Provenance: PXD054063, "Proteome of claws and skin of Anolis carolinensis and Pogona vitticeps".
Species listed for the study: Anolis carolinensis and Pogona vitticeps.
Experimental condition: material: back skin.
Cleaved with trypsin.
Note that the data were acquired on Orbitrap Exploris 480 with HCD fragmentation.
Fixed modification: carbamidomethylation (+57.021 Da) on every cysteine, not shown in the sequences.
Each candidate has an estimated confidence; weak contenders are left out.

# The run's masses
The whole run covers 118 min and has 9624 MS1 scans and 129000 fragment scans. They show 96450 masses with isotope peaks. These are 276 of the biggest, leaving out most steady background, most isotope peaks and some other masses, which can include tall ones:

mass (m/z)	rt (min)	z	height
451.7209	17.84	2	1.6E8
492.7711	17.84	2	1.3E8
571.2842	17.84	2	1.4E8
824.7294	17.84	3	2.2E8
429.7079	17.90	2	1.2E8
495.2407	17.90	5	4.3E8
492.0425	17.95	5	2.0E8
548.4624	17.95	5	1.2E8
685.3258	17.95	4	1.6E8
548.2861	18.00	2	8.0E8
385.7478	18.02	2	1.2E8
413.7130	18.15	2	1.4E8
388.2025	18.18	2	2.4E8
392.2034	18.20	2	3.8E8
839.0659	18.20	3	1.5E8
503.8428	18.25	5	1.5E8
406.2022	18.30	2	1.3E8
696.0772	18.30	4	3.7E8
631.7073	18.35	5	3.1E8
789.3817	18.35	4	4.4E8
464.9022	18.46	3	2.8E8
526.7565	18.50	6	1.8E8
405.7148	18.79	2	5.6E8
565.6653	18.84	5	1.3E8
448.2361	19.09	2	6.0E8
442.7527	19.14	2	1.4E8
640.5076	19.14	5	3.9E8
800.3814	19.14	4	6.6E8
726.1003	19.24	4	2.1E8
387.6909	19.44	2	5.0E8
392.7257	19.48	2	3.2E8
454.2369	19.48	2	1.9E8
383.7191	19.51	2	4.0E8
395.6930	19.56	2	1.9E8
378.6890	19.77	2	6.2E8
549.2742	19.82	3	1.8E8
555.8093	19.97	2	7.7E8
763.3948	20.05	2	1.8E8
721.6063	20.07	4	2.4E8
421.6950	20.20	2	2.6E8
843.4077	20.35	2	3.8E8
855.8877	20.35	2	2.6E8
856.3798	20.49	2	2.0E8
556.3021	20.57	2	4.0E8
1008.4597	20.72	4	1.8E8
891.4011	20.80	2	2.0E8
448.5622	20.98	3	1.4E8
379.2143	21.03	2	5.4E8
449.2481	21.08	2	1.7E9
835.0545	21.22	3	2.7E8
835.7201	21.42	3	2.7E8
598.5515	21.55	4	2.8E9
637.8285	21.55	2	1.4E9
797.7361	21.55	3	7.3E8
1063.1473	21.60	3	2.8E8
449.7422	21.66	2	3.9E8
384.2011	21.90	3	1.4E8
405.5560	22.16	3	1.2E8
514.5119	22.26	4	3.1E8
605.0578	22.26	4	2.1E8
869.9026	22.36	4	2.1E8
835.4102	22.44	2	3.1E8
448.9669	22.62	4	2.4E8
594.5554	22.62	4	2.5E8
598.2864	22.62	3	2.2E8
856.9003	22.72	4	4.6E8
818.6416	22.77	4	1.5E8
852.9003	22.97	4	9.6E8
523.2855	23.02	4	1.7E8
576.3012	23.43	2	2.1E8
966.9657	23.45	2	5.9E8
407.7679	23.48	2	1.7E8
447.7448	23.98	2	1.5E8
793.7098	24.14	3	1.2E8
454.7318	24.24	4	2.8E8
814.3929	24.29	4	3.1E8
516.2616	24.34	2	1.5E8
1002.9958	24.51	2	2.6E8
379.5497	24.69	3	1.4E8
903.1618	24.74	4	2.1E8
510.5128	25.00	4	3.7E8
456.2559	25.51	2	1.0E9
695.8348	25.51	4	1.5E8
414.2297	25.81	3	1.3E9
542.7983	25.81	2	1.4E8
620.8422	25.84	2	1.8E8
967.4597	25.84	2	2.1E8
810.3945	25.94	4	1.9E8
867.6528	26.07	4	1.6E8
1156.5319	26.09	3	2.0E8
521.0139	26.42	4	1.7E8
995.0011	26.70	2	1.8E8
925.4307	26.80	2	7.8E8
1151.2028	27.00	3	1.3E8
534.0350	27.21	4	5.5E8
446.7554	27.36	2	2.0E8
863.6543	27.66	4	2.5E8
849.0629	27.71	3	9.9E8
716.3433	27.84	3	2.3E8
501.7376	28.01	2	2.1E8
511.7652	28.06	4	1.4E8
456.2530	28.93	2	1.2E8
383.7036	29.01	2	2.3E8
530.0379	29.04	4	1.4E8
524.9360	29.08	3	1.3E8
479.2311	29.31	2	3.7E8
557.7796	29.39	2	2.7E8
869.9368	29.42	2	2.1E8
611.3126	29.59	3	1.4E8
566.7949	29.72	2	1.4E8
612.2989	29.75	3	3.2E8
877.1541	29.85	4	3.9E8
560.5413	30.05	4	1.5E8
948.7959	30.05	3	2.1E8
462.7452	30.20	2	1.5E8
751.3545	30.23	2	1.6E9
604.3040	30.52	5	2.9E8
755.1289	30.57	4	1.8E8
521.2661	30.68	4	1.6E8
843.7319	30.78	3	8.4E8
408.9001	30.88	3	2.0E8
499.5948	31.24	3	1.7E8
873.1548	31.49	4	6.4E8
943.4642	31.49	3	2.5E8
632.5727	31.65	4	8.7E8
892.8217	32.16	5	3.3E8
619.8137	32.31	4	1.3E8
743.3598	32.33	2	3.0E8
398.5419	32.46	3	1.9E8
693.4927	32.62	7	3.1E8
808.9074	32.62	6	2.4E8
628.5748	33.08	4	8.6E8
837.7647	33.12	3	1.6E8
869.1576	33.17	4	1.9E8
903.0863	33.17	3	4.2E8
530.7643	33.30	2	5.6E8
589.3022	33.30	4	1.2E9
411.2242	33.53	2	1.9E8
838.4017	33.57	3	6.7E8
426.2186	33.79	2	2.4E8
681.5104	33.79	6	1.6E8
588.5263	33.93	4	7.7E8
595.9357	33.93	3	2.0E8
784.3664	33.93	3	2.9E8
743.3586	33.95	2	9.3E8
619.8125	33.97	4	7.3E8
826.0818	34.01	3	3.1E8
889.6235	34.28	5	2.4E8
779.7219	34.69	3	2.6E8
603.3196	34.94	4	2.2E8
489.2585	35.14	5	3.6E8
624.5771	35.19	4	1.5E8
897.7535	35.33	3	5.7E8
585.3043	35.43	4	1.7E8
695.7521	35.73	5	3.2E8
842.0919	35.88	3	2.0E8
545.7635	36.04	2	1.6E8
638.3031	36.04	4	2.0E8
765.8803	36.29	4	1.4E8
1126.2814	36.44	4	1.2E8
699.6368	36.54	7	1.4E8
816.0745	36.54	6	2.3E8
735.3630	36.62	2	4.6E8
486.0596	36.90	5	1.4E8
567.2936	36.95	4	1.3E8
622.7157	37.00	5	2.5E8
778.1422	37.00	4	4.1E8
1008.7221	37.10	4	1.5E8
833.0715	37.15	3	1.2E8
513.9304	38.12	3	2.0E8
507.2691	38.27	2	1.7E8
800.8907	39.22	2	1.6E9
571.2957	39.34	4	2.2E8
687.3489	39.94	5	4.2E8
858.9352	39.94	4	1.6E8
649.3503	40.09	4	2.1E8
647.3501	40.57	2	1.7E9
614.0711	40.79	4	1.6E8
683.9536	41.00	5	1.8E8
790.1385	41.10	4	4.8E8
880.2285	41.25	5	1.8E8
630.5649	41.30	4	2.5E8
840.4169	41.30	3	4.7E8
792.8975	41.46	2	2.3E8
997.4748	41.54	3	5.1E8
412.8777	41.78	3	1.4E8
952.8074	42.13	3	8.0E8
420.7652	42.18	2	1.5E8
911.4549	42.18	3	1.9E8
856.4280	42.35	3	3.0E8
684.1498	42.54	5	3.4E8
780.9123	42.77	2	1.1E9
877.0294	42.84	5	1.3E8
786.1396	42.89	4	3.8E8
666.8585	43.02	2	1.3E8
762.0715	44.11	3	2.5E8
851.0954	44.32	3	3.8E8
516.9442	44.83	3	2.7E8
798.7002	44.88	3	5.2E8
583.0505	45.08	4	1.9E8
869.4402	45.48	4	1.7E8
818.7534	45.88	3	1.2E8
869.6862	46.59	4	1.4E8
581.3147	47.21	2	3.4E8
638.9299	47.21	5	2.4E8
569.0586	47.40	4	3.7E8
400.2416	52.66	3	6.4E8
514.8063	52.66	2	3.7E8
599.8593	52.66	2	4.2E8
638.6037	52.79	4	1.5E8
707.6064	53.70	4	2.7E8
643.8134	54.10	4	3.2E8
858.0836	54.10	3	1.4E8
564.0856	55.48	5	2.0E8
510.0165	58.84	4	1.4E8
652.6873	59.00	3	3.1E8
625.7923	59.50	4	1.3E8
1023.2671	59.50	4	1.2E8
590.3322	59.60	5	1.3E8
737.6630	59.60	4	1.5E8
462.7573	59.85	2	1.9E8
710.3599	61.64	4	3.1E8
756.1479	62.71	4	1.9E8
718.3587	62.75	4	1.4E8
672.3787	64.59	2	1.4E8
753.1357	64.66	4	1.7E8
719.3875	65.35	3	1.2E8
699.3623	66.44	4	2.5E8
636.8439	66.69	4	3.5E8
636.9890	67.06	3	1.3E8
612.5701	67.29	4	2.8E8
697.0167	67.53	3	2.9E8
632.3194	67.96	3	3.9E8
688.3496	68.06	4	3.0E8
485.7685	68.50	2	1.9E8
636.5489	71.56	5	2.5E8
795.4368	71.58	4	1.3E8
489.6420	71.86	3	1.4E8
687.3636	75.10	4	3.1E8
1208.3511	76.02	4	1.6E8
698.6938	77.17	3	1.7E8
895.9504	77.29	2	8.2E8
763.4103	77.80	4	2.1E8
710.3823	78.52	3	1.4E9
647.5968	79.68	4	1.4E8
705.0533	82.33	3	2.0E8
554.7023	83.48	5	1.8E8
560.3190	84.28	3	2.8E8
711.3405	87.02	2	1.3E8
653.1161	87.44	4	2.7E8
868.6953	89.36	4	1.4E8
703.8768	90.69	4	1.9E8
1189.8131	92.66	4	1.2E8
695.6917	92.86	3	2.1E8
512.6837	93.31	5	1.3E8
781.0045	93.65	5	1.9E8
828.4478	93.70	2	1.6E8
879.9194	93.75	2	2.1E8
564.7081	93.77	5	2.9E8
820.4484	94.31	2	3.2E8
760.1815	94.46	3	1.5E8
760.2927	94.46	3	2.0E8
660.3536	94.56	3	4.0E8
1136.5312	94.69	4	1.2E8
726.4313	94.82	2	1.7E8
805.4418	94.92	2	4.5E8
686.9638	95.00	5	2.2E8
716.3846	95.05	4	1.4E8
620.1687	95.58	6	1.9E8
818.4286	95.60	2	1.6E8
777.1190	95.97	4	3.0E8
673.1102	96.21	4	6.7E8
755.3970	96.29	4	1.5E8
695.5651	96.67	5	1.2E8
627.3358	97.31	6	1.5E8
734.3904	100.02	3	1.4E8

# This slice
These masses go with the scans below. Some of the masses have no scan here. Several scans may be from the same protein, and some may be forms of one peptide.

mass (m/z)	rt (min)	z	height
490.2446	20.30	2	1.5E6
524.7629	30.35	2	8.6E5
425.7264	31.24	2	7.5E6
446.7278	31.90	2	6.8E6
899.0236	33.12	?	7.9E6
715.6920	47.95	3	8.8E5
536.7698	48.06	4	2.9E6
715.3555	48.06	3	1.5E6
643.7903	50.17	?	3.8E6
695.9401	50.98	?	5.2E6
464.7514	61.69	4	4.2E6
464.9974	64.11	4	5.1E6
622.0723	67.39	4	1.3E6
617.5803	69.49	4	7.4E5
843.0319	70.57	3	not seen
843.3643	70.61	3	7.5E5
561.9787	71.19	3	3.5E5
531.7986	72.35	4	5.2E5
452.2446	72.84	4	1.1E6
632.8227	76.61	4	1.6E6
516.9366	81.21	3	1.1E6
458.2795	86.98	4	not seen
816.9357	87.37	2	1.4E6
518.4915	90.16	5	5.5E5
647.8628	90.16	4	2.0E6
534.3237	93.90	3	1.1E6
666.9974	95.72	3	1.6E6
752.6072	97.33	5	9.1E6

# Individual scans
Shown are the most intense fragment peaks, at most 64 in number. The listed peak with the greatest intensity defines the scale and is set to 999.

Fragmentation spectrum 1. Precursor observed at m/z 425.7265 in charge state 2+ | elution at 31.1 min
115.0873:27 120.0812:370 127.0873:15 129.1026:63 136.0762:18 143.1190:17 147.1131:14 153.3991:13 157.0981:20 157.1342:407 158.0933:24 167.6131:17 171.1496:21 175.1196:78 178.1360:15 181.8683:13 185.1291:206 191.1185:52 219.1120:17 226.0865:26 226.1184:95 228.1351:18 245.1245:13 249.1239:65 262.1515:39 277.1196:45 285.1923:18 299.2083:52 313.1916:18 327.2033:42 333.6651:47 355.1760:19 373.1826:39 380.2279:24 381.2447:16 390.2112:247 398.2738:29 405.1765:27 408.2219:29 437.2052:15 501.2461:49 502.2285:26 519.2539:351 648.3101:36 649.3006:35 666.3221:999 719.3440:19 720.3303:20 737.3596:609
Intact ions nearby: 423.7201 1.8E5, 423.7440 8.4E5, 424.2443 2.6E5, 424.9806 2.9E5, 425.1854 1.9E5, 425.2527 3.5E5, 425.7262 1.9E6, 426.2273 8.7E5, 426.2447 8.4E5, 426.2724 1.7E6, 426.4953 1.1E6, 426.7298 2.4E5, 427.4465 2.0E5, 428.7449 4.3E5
Peaks accounted for: 175.1196 y1 +R; 262.1515 y2 +S; 390.2112 y3 +Q; 519.2539 y4 +E; 666.3221 y5 +F; 333.6651 y5++; 737.3596 y6 +A; 185.1291 b2 +LA; 158.0933 y1-NH3; 245.1245 y2-NH3; 373.1826 y3-NH3; 501.2461 y4-H2O; 502.2285 y4-NH3; 648.3101 y5-H2O; 649.3006 y5-NH3; 719.3440 y6-H2O; 720.3303 y6-NH3; 157.1342 a2; 191.1185 AF-CO internal; 219.1120 AF internal; 249.1239 FE-CO internal; 277.1196 FE internal; 405.1765 FEQ internal; 120.0812 F immonium
Candidate: LAFEQSR
Confidence: almost certain, 99%
From: Nebulin isoform X1 (NEB, A0ABM5F1Q5)

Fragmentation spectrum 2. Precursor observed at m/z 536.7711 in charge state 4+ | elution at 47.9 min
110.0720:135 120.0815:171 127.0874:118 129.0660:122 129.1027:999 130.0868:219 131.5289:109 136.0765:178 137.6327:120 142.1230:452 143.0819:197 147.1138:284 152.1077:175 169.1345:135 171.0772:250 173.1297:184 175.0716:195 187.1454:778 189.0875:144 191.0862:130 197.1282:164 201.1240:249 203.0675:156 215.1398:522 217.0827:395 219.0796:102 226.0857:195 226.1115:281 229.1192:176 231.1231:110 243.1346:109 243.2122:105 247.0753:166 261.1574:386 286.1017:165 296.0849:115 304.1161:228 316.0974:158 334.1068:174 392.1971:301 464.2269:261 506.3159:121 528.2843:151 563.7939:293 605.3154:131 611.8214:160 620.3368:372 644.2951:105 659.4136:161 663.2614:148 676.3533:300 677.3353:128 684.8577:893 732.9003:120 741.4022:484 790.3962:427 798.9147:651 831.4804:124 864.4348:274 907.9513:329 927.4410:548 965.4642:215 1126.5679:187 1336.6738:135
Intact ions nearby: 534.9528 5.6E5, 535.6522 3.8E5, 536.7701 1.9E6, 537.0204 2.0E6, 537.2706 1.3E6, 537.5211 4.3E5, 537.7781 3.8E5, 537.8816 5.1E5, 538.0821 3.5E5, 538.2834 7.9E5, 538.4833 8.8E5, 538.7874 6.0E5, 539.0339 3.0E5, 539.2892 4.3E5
Peaks accounted for: 147.1138 y1 +K; 261.1574 y2 +N; 392.1971 y3 +M; 605.3154 y5 +NV; 676.3533 y6 +A; 790.3962 y7 +N; 927.4410 y8 +H; 464.2269 y8++; 528.2843 y9++ +K; 1126.5679 y10 +A; 563.7939 y10++; 620.3368 y11++ +L; 684.8577 y12++ +E; 741.4022 y13++ +I; 798.9147 y14++ +D; 864.4348 y15++ +M; 907.9513 y16++ +S; 965.4642 y17++ +D; 215.1398 b2 +LT; 663.2614 b6; 129.1027 y1-H2O; 130.0868 y1-NH3; 611.8214 y11-NH3++; 197.1282 b2-H2O; 1336.6738 b12-H2O; 187.1454 a2; 175.0716 DS-CO internal; 189.0875 TD-CO internal; 191.0862 SM-CO internal; 201.1240 DI-CO internal; 203.0675 DS internal; 217.0827 TD internal; 219.0796 SM internal; 229.1192 DI internal; 243.1346 IE internal; 247.0753 MD internal; 286.1017 TDS-H2O internal; 304.1161 TDS internal; 316.0974 DSM-H2O internal; 334.1068 DSM internal; 110.0720 H immonium
Candidate: LTDSMDIELAKHNANVMNK
Confidence: almost certain, 99%
From: Nebulin isoform X1 (NEB, A0ABM5F1Q5)

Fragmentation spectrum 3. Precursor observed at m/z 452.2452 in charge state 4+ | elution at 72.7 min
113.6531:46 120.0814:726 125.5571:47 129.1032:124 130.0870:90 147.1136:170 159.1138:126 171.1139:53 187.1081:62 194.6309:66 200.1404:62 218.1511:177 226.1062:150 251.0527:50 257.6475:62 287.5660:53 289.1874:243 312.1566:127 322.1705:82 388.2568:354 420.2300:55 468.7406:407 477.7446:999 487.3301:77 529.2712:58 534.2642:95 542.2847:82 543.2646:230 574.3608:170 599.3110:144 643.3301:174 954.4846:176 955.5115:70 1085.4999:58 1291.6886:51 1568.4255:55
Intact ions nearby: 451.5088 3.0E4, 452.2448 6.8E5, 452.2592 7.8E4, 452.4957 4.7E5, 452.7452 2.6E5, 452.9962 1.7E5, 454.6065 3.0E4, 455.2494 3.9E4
Peaks accounted for: 147.1136 y1 +K; 218.1511 y2 +A; 289.1874 y3 +A; 388.2568 y4 +V; 194.6309 y4++; 487.3301 y5 +V; 574.3608 y6 +S; 542.2847 b4; 643.3301 b5 +T; 322.1705 b5++; 420.2300 b7++ +PV; 954.4846 b8 +D; 477.7446 b8++; 543.2646 b9++ +M; 129.1032 y1-H2O; 130.0870 y1-NH3; 200.1404 y2-H2O; 468.7406 b8-H2O++; 534.2642 b9-H2O++; 159.1138 SV-CO internal; 171.1139 VA internal; 187.1081 SV internal; 312.1566 PVD internal; 120.0814 F immonium
Candidate: TRFHTPVDMFSVVAAK
Confidence: highly likely, 90%
From: Nebulin isoform X1 (NEB, A0ABM5F1Q5)

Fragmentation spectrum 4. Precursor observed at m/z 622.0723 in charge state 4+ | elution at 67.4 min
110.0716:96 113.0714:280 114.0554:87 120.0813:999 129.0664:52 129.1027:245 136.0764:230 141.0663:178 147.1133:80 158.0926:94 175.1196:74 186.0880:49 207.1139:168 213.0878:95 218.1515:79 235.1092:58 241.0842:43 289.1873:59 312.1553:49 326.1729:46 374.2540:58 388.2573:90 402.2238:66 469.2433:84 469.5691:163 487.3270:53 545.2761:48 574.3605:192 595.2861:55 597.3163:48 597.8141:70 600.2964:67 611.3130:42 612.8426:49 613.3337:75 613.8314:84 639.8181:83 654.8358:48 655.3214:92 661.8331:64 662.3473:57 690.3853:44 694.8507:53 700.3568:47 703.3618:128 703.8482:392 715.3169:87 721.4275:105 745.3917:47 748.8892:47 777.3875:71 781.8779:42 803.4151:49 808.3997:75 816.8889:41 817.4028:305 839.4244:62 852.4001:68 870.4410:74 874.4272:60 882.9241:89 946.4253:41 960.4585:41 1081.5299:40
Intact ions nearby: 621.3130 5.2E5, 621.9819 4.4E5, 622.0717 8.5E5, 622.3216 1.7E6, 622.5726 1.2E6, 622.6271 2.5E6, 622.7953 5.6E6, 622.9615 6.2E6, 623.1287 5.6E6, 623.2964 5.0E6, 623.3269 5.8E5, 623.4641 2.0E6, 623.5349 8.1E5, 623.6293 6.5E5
Compared with scan 3, this peptide measures about 679.31 Da heavier. Shared peaks include scan 3's y1, y2, y3, y4, y5 and y6. Shifted by that mass, divided by the ion's charge: scan 3's b5++ to 661.8331 (b11++ here), b8++ to 817.4028 (b14++ here), b9++ to 882.9241 (b15++ here).
Peaks accounted for: 147.1133 y1 +K; 218.1515 y2 +A; 289.1873 y3 +A; 388.2573 y4 +V; 487.3270 y5 +V; 574.3605 y6 +S; 721.4275 y7 +F; 235.1092 b2 +AY; 469.2433 b8++; 611.3130 b10++ +FH; 661.8331 b11++ +T; 817.4028 b14++ +PVD; 545.2761 b14+++; 882.9241 b15++ +M; 129.1027 y1-H2O; 808.3997 b14-H2O++; 207.1139 a2; 312.1553 PVD internal; 110.0716 H immonium; 120.0813 F immonium; 136.0764 Y immonium
Candidate: AYETSKTRFHTPVDMFSVVAAK
Confidence: almost certain, 99%
From: Nebulin isoform X1 (NEB, A0ABM5F1Q5)

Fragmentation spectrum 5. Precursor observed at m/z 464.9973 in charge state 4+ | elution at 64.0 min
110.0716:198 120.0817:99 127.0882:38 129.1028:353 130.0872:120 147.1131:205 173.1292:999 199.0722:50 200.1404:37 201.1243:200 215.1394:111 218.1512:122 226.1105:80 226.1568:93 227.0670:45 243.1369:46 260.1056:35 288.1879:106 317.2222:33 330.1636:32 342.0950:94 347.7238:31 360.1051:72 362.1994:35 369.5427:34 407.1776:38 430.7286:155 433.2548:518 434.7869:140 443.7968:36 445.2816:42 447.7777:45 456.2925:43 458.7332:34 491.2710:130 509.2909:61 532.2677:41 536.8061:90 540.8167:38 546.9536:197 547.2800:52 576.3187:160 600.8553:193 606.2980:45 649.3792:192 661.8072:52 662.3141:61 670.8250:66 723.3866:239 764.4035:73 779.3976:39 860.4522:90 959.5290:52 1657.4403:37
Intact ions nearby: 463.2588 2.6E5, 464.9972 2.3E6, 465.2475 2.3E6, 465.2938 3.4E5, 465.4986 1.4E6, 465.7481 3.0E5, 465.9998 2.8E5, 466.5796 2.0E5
Peaks accounted for: 147.1131 y1 +K; 218.1512 y2 +A; 317.2222 y3 +V; 445.2816 y4 +Q; 576.3187 y5 +M; 723.3866 y6 +F; 362.1994 y6++; 860.4522 y7 +H; 430.7286 y7++; 959.5290 y8 +V; 536.8061 y9++ +L; 600.8553 y10++ +K; 649.3792 y11++ +P; 433.2548 y11+++; 764.4035 y13++ +DD; 201.1243 b2 +SL; 330.1636 b3 +E; 547.2800 b14+++; 129.1028 y1-H2O; 130.0872 y1-NH3; 200.1404 y2-H2O; 173.1292 a2; 215.1394 LE-CO internal; 226.1568 PK internal; 243.1369 LE internal; 260.1056 MQ internal; 342.0950 EDD-H2O internal; 360.1051 EDD internal; 407.1776 FMQ internal; 110.0716 H immonium; 120.0817 F immonium
Candidate: SLEDDPKLVHFMQVAK
Confidence: almost certain, 99%
From: Nebulin isoform X1 (NEB, A0ABM5F1Q5)

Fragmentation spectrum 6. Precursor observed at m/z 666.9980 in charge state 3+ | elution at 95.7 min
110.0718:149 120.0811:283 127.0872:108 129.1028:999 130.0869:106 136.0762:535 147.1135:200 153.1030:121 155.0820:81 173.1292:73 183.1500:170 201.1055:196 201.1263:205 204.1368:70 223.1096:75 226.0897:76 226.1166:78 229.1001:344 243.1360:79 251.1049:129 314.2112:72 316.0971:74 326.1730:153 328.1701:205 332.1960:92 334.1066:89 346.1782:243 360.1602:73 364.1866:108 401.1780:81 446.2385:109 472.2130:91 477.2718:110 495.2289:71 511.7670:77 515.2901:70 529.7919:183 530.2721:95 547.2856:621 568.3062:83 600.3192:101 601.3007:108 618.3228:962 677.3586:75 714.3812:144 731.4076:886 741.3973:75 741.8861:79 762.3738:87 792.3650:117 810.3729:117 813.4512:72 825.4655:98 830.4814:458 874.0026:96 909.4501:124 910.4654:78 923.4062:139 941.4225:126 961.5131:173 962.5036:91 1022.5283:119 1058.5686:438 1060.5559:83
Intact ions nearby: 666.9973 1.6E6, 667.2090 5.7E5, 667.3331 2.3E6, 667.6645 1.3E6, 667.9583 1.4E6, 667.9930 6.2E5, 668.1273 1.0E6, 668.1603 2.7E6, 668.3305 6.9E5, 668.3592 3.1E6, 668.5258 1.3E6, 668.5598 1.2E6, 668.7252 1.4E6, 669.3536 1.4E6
Peaks accounted for: 147.1135 y1 +K; 332.1960 y3 +NA; 446.2385 y4 +N; 547.2856 y5 +T; 618.3228 y6 +A; 731.4076 y7 +L; 830.4814 y8 +V; 961.5131 y9 +M; 1058.5686 y10 +P; 529.7919 y10++; 251.1049 b2 +YS; 364.1866 b3 +I; 477.2718 b4 +L; 810.3729 b7 +MDS; 941.4225 b8 +M; 129.1028 y1-H2O; 130.0869 y1-NH3; 201.1263 y2-NH3; 600.3192 y6-H2O; 601.3007 y6-NH3; 714.3812 y7-NH3; 813.4512 y8-NH3; 909.4501 y17-H2O++; 346.1782 b3-H2O; 792.3650 b7-H2O; 923.4062 b8-H2O; 223.1096 a2; 201.1055 MP-CO internal; 229.1001 MP internal; 314.2112 SIL internal; 316.0971 MDS-H2O internal; 328.1701 PMV internal; 334.1066 MDS internal; 360.1602 LMD internal; 401.1780 ATNN internal; 136.0762 Y immonium
Candidate: YSILMDSMPMVLATNNAK
Confidence: almost certain, 99%
From: Nebulin isoform X1 (NEB, A0ABM5F1Q5)

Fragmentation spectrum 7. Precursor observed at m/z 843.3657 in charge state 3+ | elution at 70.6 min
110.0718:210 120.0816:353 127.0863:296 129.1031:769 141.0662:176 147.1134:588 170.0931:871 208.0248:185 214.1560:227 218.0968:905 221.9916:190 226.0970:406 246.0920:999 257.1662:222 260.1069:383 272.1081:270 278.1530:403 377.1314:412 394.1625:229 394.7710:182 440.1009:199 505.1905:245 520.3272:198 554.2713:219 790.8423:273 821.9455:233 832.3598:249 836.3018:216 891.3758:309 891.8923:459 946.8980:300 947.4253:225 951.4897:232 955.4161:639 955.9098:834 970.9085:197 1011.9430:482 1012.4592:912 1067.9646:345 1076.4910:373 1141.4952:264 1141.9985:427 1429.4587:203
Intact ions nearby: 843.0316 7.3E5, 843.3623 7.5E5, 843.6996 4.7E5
Peaks accounted for: 147.1134 y1 +K; 278.1530 y2 +M; 554.2713 y4 +EF; 832.3598 y6 +YD; 891.3758 y14++; 955.4161 y15++ +Q; 1011.9430 y16++ +I; 1141.4952 y18++ +MQ; 246.0920 b2 +NM; 377.1314 b3 +M; 505.1905 b4 +Q; 790.8423 b13++; 129.1031 y1-H2O; 946.8980 y15-NH3++; 218.0968 a2; 260.1069 MQ internal; 120.0816 F immonium; 955.9098 y15++ isotope; 1141.9985 y18++ isotope
Candidate: NMMQIQSDNQYRADYDEFMK selected as M+1
Confidence: almost certain, 99%
From: Nebulin isoform X1 (NEB, A0ABM5F1Q5)

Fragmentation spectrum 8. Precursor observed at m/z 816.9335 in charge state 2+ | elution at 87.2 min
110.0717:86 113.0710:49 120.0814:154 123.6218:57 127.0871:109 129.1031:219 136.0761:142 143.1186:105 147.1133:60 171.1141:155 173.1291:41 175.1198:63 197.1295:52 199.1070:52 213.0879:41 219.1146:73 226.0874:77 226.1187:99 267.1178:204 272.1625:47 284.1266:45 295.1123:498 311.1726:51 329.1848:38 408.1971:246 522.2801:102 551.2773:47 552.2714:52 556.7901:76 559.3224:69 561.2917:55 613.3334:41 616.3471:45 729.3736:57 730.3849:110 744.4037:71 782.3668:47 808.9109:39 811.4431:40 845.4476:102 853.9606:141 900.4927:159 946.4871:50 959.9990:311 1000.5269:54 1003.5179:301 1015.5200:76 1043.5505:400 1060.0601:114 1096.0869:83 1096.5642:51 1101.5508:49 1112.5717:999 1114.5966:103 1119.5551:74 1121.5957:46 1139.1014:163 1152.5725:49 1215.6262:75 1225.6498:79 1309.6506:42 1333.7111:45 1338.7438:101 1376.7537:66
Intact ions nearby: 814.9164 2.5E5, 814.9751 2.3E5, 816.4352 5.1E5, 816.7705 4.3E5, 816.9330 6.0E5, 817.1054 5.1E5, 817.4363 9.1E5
Peaks accounted for: 175.1198 y1 +R; 616.3471 y5; 730.3849 y6 +N; 900.4927 y8 +AV; 1015.5200 y9 +D; 1112.5717 y10 +P; 556.7901 y10++; 1225.6498 y11 +L; 613.3334 y11++; 1338.7438 y12 +L; 295.1123 b2 +YM; 408.1971 b3 +L; 811.4431 y7-H2O; 267.1178 a2; 284.1266 PDA internal; 136.0761 Y immonium
Candidate: YMLLPDAVNLEQAR
Confidence: almost certain, 99%
From: Nebulin isoform X1 (NEB, A0ABM5F1Q5)

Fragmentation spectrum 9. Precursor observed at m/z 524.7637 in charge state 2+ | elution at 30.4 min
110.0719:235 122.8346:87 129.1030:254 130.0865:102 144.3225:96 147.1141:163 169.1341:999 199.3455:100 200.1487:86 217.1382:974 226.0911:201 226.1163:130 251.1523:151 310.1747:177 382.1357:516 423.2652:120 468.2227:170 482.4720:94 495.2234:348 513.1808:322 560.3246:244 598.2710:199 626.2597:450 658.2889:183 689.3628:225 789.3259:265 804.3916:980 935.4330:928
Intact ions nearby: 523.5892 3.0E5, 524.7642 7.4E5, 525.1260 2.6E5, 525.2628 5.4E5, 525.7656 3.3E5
Peaks accounted for: 147.1141 y1 +K; 310.1747 y2 +Y; 423.2652 y3 +L; 560.3246 y4 +H; 689.3628 y5 +E; 804.3916 y6 +D; 935.4330 y7 +M; 468.2227 y7++; 626.2597 b5; 129.1030 y1-H2O; 130.0865 y1-NH3; 217.1382 a2; 598.2710 a5; 251.1523 HL internal; 382.1357 DEH internal; 495.2234 DEHL internal; 513.1808 MDEH internal; 110.0719 H immonium
Candidate: IMDEHLYK
Confidence: almost certain, 99%
From: Nebulin isoform X1 (NEB, A0ABM5F1Q5)

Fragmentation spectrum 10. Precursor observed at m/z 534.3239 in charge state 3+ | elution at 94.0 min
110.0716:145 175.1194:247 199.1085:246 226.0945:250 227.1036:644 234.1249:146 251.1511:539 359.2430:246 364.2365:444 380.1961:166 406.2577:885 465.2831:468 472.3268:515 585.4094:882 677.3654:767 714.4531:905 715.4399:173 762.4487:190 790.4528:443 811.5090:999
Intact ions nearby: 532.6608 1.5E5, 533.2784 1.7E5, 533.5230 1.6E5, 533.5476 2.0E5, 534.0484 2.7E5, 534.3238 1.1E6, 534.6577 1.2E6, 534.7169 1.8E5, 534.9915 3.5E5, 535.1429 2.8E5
Peaks accounted for: 175.1194 y1 +R; 359.2430 y3 +LA; 472.3268 y4 +L; 585.4094 y5 +I; 714.4531 y6 +E; 811.5090 y7 +P; 406.2577 y7++; 251.1511 b2 +IH; 364.2365 b3 +I; 465.2831 b4 +T; 677.3654 b6 +PD; 790.4528 b7 +I; 199.1085 TP internal; 227.1036 PE internal; 110.0716 H immonium
Candidate: IHITPDIPEILLAR
Confidence: almost certain, 99%
From: Nebulin isoform X1 (NEB, A0ABM5F1Q5)

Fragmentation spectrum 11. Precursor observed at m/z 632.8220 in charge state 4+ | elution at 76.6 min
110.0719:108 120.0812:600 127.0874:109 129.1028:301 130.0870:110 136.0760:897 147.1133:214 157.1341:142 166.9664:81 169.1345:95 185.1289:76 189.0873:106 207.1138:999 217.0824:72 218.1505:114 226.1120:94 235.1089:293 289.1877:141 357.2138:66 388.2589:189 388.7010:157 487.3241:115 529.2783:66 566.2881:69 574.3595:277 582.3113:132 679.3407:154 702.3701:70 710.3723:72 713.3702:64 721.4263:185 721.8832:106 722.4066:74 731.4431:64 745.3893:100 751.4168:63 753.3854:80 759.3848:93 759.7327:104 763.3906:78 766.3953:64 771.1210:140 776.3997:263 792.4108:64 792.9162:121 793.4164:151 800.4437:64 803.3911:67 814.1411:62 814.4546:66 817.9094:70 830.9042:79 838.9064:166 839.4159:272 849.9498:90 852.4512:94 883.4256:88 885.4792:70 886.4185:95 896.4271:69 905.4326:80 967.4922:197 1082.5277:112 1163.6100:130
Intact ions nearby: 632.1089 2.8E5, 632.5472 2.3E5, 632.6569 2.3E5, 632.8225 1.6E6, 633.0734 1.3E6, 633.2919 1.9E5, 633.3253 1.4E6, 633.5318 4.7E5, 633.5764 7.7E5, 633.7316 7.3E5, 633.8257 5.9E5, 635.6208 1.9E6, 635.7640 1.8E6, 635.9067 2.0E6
Peaks accounted for: 147.1133 y1 +K; 218.1505 y2 +A; 289.1877 y3 +A; 388.2589 y4 +V; 487.3241 y5 +V; 574.3595 y6 +S; 721.4263 y7 +F; 967.4922 y9 +DM; 1163.6100 y11 +PV; 582.3113 y11++; 235.1089 b2 +AY; 838.9064 b14++; 129.1028 y1-H2O; 130.0870 y1-NH3; 766.3953 y14-NH3++; 207.1138 a2; 189.0873 TS internal; 357.2138 SVVA internal; 110.0719 H immonium; 120.0812 F immonium; 136.0760 Y immonium
Candidate: AYETSK(carb)TRFHTPVDMFSVVAAK
Confidence: less likely, 35%
Other possibilities: anything else, more likely than not, 65%
From: Nebulin isoform X1 (NEB, A0ABM5F1Q5), if the peptide is right

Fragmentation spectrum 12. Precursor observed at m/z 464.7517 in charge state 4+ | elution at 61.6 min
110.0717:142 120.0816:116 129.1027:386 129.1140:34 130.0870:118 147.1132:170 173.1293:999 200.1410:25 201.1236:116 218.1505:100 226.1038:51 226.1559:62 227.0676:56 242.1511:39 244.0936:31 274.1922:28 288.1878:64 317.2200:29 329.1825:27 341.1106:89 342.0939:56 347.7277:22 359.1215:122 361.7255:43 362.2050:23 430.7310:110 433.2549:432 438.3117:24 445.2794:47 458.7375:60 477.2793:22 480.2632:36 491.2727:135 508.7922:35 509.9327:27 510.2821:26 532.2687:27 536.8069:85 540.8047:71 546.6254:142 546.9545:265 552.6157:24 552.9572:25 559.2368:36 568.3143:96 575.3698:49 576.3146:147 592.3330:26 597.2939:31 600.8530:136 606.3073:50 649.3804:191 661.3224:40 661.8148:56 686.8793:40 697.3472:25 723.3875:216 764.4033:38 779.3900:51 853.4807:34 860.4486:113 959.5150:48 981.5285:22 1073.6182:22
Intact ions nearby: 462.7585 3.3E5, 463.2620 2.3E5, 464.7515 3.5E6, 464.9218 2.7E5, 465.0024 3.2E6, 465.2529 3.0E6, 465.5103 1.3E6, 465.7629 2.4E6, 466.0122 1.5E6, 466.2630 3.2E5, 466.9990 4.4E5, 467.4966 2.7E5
Peaks accounted for: 147.1132 y1 +K; 218.1505 y2 +A; 317.2200 y3 +V; 445.2794 y4 +Q; 576.3146 y5 +M; 723.3875 y6 +F; 860.4486 y7 +H; 430.7310 y7++; 959.5150 y8 +V; 480.2632 y8++; 536.8069 y9++ +L; 600.8530 y10++ +K; 649.3804 y11++ +P; 433.2549 y11+++; 764.4033 y13++ +DD; 509.9327 y13+++; 201.1236 b2 +SL; 329.1825 b3 +Q; 559.2368 b5 +DD; 546.9545 b14+++; 129.1027 y1-H2O; 130.0870 y1-NH3; 200.1410 y2-H2O; 592.3330 y10-NH3++; 697.3472 b12-H2O++; 173.1293 a2; 226.1559 PK internal; 242.1511 LQ internal; 244.0936 QD internal; 359.1215 QDD internal; 438.3117 PKLV internal; 575.3698 PKLVH internal; 110.0717 H immonium; 120.0816 F immonium
Candidate: SLQDDPKLVHFMQVAK
Confidence: almost certain, 99%
From: Nebulin isoform X1 (NEB, A0ABM5F1Q5)

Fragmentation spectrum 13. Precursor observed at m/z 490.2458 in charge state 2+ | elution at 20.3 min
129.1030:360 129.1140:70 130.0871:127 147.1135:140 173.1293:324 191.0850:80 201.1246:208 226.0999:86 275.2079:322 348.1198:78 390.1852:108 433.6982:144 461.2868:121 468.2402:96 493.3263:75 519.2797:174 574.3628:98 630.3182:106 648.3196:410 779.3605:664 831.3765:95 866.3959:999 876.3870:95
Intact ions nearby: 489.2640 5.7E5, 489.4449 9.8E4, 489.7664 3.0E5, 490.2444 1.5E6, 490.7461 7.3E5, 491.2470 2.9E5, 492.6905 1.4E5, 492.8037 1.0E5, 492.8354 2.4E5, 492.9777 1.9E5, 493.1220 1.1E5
Peaks accounted for: 147.1135 y1 +K; 275.2079 y2 +K; 519.2797 y4 +ED; 648.3196 y5 +E; 779.3605 y6 +M; 390.1852 y6++; 866.3959 y7 +S; 433.6982 y7++; 201.1246 b2 +LS; 129.1030 y1-H2O; 130.0871 y1-NH3; 630.3182 y5-H2O; 173.1293 a2
Candidate: LSMEEDKK
Confidence: almost certain, 99%
From: Nebulin isoform X1 (NEB, A0ABM5F1Q5)

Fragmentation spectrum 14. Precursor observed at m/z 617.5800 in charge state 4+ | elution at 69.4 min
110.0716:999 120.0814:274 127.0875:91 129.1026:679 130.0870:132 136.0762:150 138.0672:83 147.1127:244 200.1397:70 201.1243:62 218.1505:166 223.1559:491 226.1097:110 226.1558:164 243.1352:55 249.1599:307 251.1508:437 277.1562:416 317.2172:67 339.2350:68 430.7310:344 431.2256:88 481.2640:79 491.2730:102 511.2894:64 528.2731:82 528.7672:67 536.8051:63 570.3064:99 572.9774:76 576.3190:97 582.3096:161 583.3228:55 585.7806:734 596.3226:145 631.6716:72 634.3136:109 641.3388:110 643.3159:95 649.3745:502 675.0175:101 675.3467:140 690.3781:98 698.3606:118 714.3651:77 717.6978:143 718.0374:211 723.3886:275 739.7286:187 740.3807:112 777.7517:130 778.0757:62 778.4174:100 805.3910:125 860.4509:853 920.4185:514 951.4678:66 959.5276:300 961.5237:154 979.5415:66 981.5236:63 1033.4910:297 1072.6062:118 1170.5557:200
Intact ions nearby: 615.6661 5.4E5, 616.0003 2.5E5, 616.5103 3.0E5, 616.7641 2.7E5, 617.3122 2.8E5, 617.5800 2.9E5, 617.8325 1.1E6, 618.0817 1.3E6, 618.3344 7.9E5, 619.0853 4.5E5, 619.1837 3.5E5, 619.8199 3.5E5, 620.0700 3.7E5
Against scan 5, this peptide measures about 610.33 Da heavier. The peaks in common include that scan's y3, y5, y6, y7, y7++, y8, y9++ and y11++.
Peaks accounted for: 147.1127 y1 +K; 218.1505 y2 +A; 317.2172 y3 +V; 576.3190 y5 +MQ; 723.3886 y6 +F; 860.4509 y7 +H; 430.7310 y7++; 959.5276 y8 +V; 1072.6062 y9 +L; 536.8051 y9++; 649.3745 y11++ +PK; 739.7286 y19+++; 251.1508 b2 +HI; 698.3606 b6; 528.2731 b9++ +LED; 1170.5557 b10 +D; 585.7806 b10++; 634.3136 b11++ +P; 582.3096 b15+++; 675.0175 b17+++ +FM; 717.6978 b18+++ +Q; 129.1026 y1-H2O; 130.0870 y1-NH3; 200.1397 y2-H2O; 201.1243 y2-NH3; 223.1559 a2; 226.1558 PK internal; 243.1352 LE internal; 110.0716 H immonium; 120.0814 F immonium; 675.3467 b17+++ isotope; 718.0374 b18+++ isotope
Candidate: HIGFRSLEDDPKLVHFMQVAK
Confidence: almost certain, 99%
From: Nebulin isoform X1 (NEB, A0ABM5F1Q5)

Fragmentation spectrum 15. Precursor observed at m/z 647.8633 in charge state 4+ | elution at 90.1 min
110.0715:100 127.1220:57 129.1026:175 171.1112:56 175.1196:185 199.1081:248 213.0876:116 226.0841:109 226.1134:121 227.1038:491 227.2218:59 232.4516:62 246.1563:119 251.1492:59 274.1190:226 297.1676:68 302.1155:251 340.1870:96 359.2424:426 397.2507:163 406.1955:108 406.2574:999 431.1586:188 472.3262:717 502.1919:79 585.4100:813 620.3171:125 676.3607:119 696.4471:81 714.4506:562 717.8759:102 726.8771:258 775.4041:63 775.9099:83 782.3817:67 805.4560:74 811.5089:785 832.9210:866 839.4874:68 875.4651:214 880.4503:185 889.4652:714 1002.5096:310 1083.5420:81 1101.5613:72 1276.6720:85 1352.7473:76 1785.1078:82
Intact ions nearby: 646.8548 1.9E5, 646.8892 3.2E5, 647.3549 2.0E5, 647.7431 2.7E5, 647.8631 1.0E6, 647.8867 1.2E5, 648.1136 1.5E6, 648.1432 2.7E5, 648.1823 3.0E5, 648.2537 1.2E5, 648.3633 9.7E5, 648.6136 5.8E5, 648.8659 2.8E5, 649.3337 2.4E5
Compared with scan 10, this peptide measures about 987.47 Da heavier. The peaks in common include that scan's y1, y3, y4, y5, y6, y7 and y7++.
Peaks accounted for: 175.1196 y1 +R; 246.1563 y2 +A; 359.2424 y3 +L; 472.3262 y4 +L; 585.4100 y5 +I; 714.4506 y6 +E; 811.5089 y7 +P; 406.2574 y7++; 302.1155 b2 +DW; 431.1586 b3 +E; 502.1919 b4 +A; 1101.5613 b9; 676.3607 b11++ +HI; 726.8771 b12++ +T; 775.4041 b13++ +P; 832.9210 b14++ +D; 889.4652 b15++ +I; 1002.5096 b17++ +PE; 696.4471 y6-H2O; 397.2507 y7-H2O++; 1083.5420 b9-H2O; 717.8759 b12-H2O++; 880.4503 b15-H2O++; 274.1190 a2; 199.1081 TP internal; 213.0876 PD internal; 227.1038 PE internal; 251.1492 IH internal; 340.1870 IPE internal; 110.0715 H immonium; 775.9099 b13++ isotope
Candidate: DWEAEKTKIHITPDIPEILLAR
Confidence: almost certain, 99%
From: Nebulin isoform X1 (NEB, A0ABM5F1Q5)

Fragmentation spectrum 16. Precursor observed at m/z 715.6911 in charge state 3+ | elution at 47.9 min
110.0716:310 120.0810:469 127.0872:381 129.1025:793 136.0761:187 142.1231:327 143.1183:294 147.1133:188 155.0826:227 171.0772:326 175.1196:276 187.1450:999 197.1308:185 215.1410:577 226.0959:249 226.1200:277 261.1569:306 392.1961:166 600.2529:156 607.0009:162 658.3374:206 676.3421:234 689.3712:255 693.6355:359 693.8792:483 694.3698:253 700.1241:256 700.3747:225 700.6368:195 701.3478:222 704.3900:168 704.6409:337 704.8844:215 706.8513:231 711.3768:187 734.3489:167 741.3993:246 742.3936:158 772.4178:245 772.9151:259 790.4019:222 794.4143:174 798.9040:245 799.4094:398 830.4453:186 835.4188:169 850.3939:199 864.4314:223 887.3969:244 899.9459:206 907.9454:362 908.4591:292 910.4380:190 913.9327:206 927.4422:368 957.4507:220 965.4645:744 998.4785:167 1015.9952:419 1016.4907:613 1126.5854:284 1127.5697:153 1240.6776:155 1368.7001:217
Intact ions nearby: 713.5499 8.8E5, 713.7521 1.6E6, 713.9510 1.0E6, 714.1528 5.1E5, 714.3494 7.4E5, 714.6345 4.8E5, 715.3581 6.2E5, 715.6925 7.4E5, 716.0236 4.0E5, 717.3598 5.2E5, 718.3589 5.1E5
Peaks accounted for: 147.1133 y1 +K; 261.1569 y2 +N; 392.1961 y3 +M; 676.3421 y6 +ANV; 790.4019 y7 +N; 927.4422 y8 +H; 1126.5854 y10 +AK; 1368.7001 y12 +EL; 741.3993 y13++ +I; 798.9040 y14++ +D; 864.4314 y15++ +M; 907.9454 y16++ +S; 965.4645 y17++ +D; 1015.9952 y18++ +T; 215.1410 b2 +LT; 129.1025 y1-H2O; 910.4380 y8-NH3; 197.1308 b2-H2O; 887.3969 b8-H2O; 187.1450 a2; 110.0716 H immonium; 799.4094 y14++ isotope; 1016.4907 y18++ isotope
Candidate: LTDSMDIELAKHNANVMNK selected as M+1
Confidence: almost certain, 99%
From: Nebulin isoform X1 (NEB, A0ABM5F1Q5)

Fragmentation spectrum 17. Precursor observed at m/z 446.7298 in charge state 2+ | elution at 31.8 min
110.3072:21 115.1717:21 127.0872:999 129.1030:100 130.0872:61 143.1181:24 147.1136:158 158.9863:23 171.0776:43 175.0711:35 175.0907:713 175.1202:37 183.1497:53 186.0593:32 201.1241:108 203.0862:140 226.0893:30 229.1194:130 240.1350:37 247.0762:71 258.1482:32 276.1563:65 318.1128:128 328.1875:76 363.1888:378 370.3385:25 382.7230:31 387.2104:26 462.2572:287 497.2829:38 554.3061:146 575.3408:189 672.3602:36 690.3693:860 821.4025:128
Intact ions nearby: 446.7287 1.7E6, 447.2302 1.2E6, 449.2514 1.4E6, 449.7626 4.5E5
Peaks accounted for: 147.1136 y1 +K; 276.1563 y2 +E; 363.1888 y3 +S; 462.2572 y4 +V; 575.3408 y5 +I; 690.3693 y6 +D; 821.4025 y7 +M; 203.0862 b2 +AM; 318.1128 b3 +D; 129.1030 y1-H2O; 130.0872 y1-NH3; 258.1482 y2-H2O; 672.3602 y6-H2O; 175.0907 a2; 201.1241 DI-CO internal; 229.1194 DI internal; 247.0762 MD internal; 328.1875 DIV internal
Candidate: AMDIVSEK
Confidence: almost certain, 99%
From: Nebulin isoform X1 (NEB, A0ABM5F1Q5)

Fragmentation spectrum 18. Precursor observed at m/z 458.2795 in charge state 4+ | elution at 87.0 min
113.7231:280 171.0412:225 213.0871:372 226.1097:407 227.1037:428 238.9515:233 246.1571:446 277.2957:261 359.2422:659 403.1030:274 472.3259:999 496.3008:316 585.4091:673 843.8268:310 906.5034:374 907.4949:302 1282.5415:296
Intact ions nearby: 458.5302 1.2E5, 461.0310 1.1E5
Against scan 10, the neutral mass is about 229.14 Da heavier. The peaks in common include scan 10's y3, y4 and y5. Shifted by that mass: scan 10's b6 to 906.5034 (b8 here).
Peaks accounted for: 246.1571 y2 +AR; 359.2422 y3 +L; 472.3259 y4 +L; 585.4091 y5 +I; 906.5034 b8; 213.0871 PD internal; 227.1037 PE internal
Candidate: TKIHITPDIPEILLAR
Confidence: highly likely, 90%
From: Nebulin isoform X1 (NEB, A0ABM5F1Q5)

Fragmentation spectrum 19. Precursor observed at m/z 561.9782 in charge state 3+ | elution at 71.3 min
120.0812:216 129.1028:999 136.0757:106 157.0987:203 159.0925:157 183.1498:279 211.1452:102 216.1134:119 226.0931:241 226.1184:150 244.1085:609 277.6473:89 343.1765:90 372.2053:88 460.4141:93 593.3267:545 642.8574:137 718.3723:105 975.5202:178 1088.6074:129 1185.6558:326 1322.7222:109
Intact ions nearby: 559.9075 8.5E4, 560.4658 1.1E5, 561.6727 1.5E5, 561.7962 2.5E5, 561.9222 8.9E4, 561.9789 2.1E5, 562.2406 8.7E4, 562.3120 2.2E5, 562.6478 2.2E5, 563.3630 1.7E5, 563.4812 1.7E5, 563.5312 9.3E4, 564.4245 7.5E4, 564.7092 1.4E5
Peaks accounted for: 718.3723 y6; 975.5202 y9 +GSL; 1088.6074 y10 +L; 1185.6558 y11 +P; 593.3267 y11++; 642.8574 y12++ +V; 157.0987 b2 +GV; 129.1028 a2; 183.1498 PL-CO internal; 211.1452 PL internal; 216.1134 GW-CO internal; 244.1085 GW internal; 343.1765 VGW internal; 159.0925 W immonium
Candidate: GVGWVPLGSLEAEKNK
Confidence: highly likely, 90%
From: Nebulin isoform X1 (NEB, A0ABM5F1Q5)

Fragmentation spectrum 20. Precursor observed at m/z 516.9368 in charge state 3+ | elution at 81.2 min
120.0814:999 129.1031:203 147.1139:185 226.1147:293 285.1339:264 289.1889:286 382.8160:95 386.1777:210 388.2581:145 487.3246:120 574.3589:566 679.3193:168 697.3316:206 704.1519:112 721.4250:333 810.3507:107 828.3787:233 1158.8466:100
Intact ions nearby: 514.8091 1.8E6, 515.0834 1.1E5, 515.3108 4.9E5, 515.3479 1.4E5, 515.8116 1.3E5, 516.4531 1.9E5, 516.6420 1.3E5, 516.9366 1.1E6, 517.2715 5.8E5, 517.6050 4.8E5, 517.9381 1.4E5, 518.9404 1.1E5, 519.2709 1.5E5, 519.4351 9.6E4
Against scan 3, this peptide measures about 257.16 Da lighter. Recurring here: scan 3's y1, y3, y4, y5 and y6. Shifted by that mass: scan 3's b5 to 386.1777 (b3 here), b8 to 697.3316 (b6 here).
Peaks accounted for: 147.1139 y1 +K; 289.1889 y3 +AA; 388.2581 y4 +V; 487.3246 y5 +V; 574.3589 y6 +S; 721.4250 y7 +F; 285.1339 b2 +FH; 386.1777 b3 +T; 697.3316 b6 +PVD; 828.3787 b7 +M; 129.1031 y1-H2O; 679.3193 b6-H2O; 810.3507 b7-H2O; 120.0814 F immonium
Candidate: FHTPVDMFSVVAAK
Confidence: almost certain, 99%
From: Nebulin isoform X1 (NEB, A0ABM5F1Q5)

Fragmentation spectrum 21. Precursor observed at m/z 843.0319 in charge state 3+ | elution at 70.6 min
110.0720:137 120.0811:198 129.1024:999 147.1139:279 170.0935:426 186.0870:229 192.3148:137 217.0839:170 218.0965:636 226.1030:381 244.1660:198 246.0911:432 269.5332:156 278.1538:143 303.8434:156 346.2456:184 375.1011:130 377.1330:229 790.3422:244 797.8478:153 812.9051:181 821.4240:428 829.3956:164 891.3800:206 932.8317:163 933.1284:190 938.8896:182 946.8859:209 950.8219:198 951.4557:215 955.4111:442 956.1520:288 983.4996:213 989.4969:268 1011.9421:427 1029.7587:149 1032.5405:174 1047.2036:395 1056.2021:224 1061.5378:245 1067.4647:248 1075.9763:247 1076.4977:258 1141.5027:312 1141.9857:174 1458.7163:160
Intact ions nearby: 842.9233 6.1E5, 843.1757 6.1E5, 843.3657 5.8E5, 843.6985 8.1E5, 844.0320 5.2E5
Peaks accounted for: 147.1139 y1 +K; 278.1538 y2 +M; 790.3422 y12++; 891.3800 y14++ +SD; 955.4111 y15++ +Q; 1011.9421 y16++ +I; 1075.9763 y17++ +Q; 1141.5027 y18++ +M; 246.0911 b2 +NM; 377.1330 b3 +M; 129.1024 y1-H2O; 946.8859 y15-NH3++; 1067.4647 y17-NH3++; 218.0965 a2; 120.0811 F immonium
Candidate: NMMQIQSDNQYRADYDEFMK
Confidence: highly likely, 90%
From: Nebulin isoform X1 (NEB, A0ABM5F1Q5)

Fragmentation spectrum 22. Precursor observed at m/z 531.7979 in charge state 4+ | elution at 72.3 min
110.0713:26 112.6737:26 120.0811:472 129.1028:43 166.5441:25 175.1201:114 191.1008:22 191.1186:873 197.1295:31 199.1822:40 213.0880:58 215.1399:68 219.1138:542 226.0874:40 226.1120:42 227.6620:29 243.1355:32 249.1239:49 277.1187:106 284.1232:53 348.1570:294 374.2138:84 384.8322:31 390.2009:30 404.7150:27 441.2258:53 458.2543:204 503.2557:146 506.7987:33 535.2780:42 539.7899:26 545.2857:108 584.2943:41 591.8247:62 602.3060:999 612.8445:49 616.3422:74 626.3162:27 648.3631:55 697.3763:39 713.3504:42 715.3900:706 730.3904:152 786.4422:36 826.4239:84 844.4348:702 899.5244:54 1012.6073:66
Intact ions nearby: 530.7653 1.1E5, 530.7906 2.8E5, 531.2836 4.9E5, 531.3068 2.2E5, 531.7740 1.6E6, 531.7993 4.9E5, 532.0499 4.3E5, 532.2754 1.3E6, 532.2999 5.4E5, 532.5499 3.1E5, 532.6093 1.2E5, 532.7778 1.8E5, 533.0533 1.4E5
Compared with scan 8, the neutral mass is about 491.31 Da heavier. Shared peaks include that scan's y1, y5 and y6. Shifted by that mass: that scan's b3 to 899.5244 (b7 here).
Peaks accounted for: 175.1201 y1 +R; 374.2138 y3 +QA; 503.2557 y4 +E; 616.3422 y5 +L; 730.3904 y6 +N; 786.4422 b6; 899.5244 b7 +L; 1012.6073 b8 +L; 506.7987 b8++; 612.8445 b10++ +PD; 648.3631 b11++ +A; 713.3504 y6-NH3; 199.1822 a2; 110.0713 H immonium
Candidate: LIHKYMLLPDAVNLEQAR
Confidence: highly likely, 90%
From: Nebulin isoform X1 (NEB, A0ABM5F1Q5)
Looks chimeric with: AFELGSPWR, charge 2, m/z 531.77; its peaks: 219.1138 b2; 348.1570 b3; 458.2543 y3; 545.2857 y4; 602.3060 y5; 715.3900 y6; 844.4348 y7

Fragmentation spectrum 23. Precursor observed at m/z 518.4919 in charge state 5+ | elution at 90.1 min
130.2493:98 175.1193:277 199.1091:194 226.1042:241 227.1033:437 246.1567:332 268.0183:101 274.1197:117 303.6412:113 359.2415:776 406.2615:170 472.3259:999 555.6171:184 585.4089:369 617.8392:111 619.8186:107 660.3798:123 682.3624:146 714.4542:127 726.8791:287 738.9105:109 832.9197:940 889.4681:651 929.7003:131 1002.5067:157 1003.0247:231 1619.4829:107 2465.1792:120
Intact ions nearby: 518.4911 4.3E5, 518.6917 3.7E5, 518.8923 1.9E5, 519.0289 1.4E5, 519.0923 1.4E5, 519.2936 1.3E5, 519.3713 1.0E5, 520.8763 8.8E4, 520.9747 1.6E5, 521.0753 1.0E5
The same neutral mass as scan 15, at another charge and at about the same time. The peaks in common include scan 15's b17++, y1, y2, y3, y4, y5, y6 and y7++.
Peaks accounted for: 175.1193 y1 +R; 246.1567 y2 +A; 359.2415 y3 +L; 472.3259 y4 +L; 585.4089 y5 +I; 714.4542 y6 +E; 406.2615 y7++ +P; 619.8186 b10++; 726.8791 b12++ +IT; 832.9197 b14++ +PD; 555.6171 b14+++; 889.4681 b15++ +I; 1002.5067 b17++ +PE; 274.1197 a2; 199.1091 TP internal; 227.1033 PE internal
Candidate: DWEAEKTKIHITPDIPEILLAR
Confidence: highly likely, 90%
From: Nebulin isoform X1 (NEB, A0ABM5F1Q5)

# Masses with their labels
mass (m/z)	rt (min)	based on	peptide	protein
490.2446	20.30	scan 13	LSMEEDKK	NEB
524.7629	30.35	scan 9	IMDEHLYK	NEB
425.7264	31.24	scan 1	LAFEQSR	NEB
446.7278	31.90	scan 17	AMDIVSEK	NEB
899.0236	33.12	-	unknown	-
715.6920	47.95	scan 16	LTDSMDIELAKHNANVMNK selected as M+1	NEB
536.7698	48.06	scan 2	LTDSMDIELAKHNANVMNK	NEB
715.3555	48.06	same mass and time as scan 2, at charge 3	LTDSMDIELAKHNANVMNK	NEB
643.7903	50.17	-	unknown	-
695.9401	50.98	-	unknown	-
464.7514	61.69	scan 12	SLQDDPKLVHFMQVAK	NEB
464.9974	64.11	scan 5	SLEDDPKLVHFMQVAK	NEB
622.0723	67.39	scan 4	AYETSKTRFHTPVDMFSVVAAK	NEB
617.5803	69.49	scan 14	HIGFRSLEDDPKLVHFMQVAK	NEB
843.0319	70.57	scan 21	NMMQIQSDNQYRADYDEFMK	NEB
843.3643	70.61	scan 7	NMMQIQSDNQYRADYDEFMK selected as M+1	NEB
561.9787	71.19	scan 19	GVGWVPLGSLEAEKNK	NEB
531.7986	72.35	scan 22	LIHKYMLLPDAVNLEQAR	NEB
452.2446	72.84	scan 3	TRFHTPVDMFSVVAAK	NEB
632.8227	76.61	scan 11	AYETSK(carb)TRFHTPVDMFSVVAAK (only a guess)	NEB, if the peptide is right
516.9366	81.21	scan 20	FHTPVDMFSVVAAK	NEB
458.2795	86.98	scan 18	TKIHITPDIPEILLAR	NEB
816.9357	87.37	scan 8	YMLLPDAVNLEQAR	NEB
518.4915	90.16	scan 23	DWEAEKTKIHITPDIPEILLAR	NEB
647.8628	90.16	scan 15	DWEAEKTKIHITPDIPEILLAR	NEB
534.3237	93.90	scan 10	IHITPDIPEILLAR	NEB
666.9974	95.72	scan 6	YSILMDSMPMVLATNNAK	NEB
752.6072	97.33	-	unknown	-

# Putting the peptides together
- Scans 1, 2, 3, 4, 5, 6, 7, 8, 9, 10, 12, 13, 14, 15, 16, 17, 18, 19, 20, 21, 22 and 23: 19 peptides of Nebulin isoform X1 (NEB, A0ABM5F1Q5). These scans cover residues 1818-1824, 1827-1847, 1857-1878, 1910-1945, 1947-1954, 1965-1990, 1992-2013, 2026-2033, 2076-2091, 2136-2153 and 2212-2230 of its 7282 residues. Scan 11 may belong here too.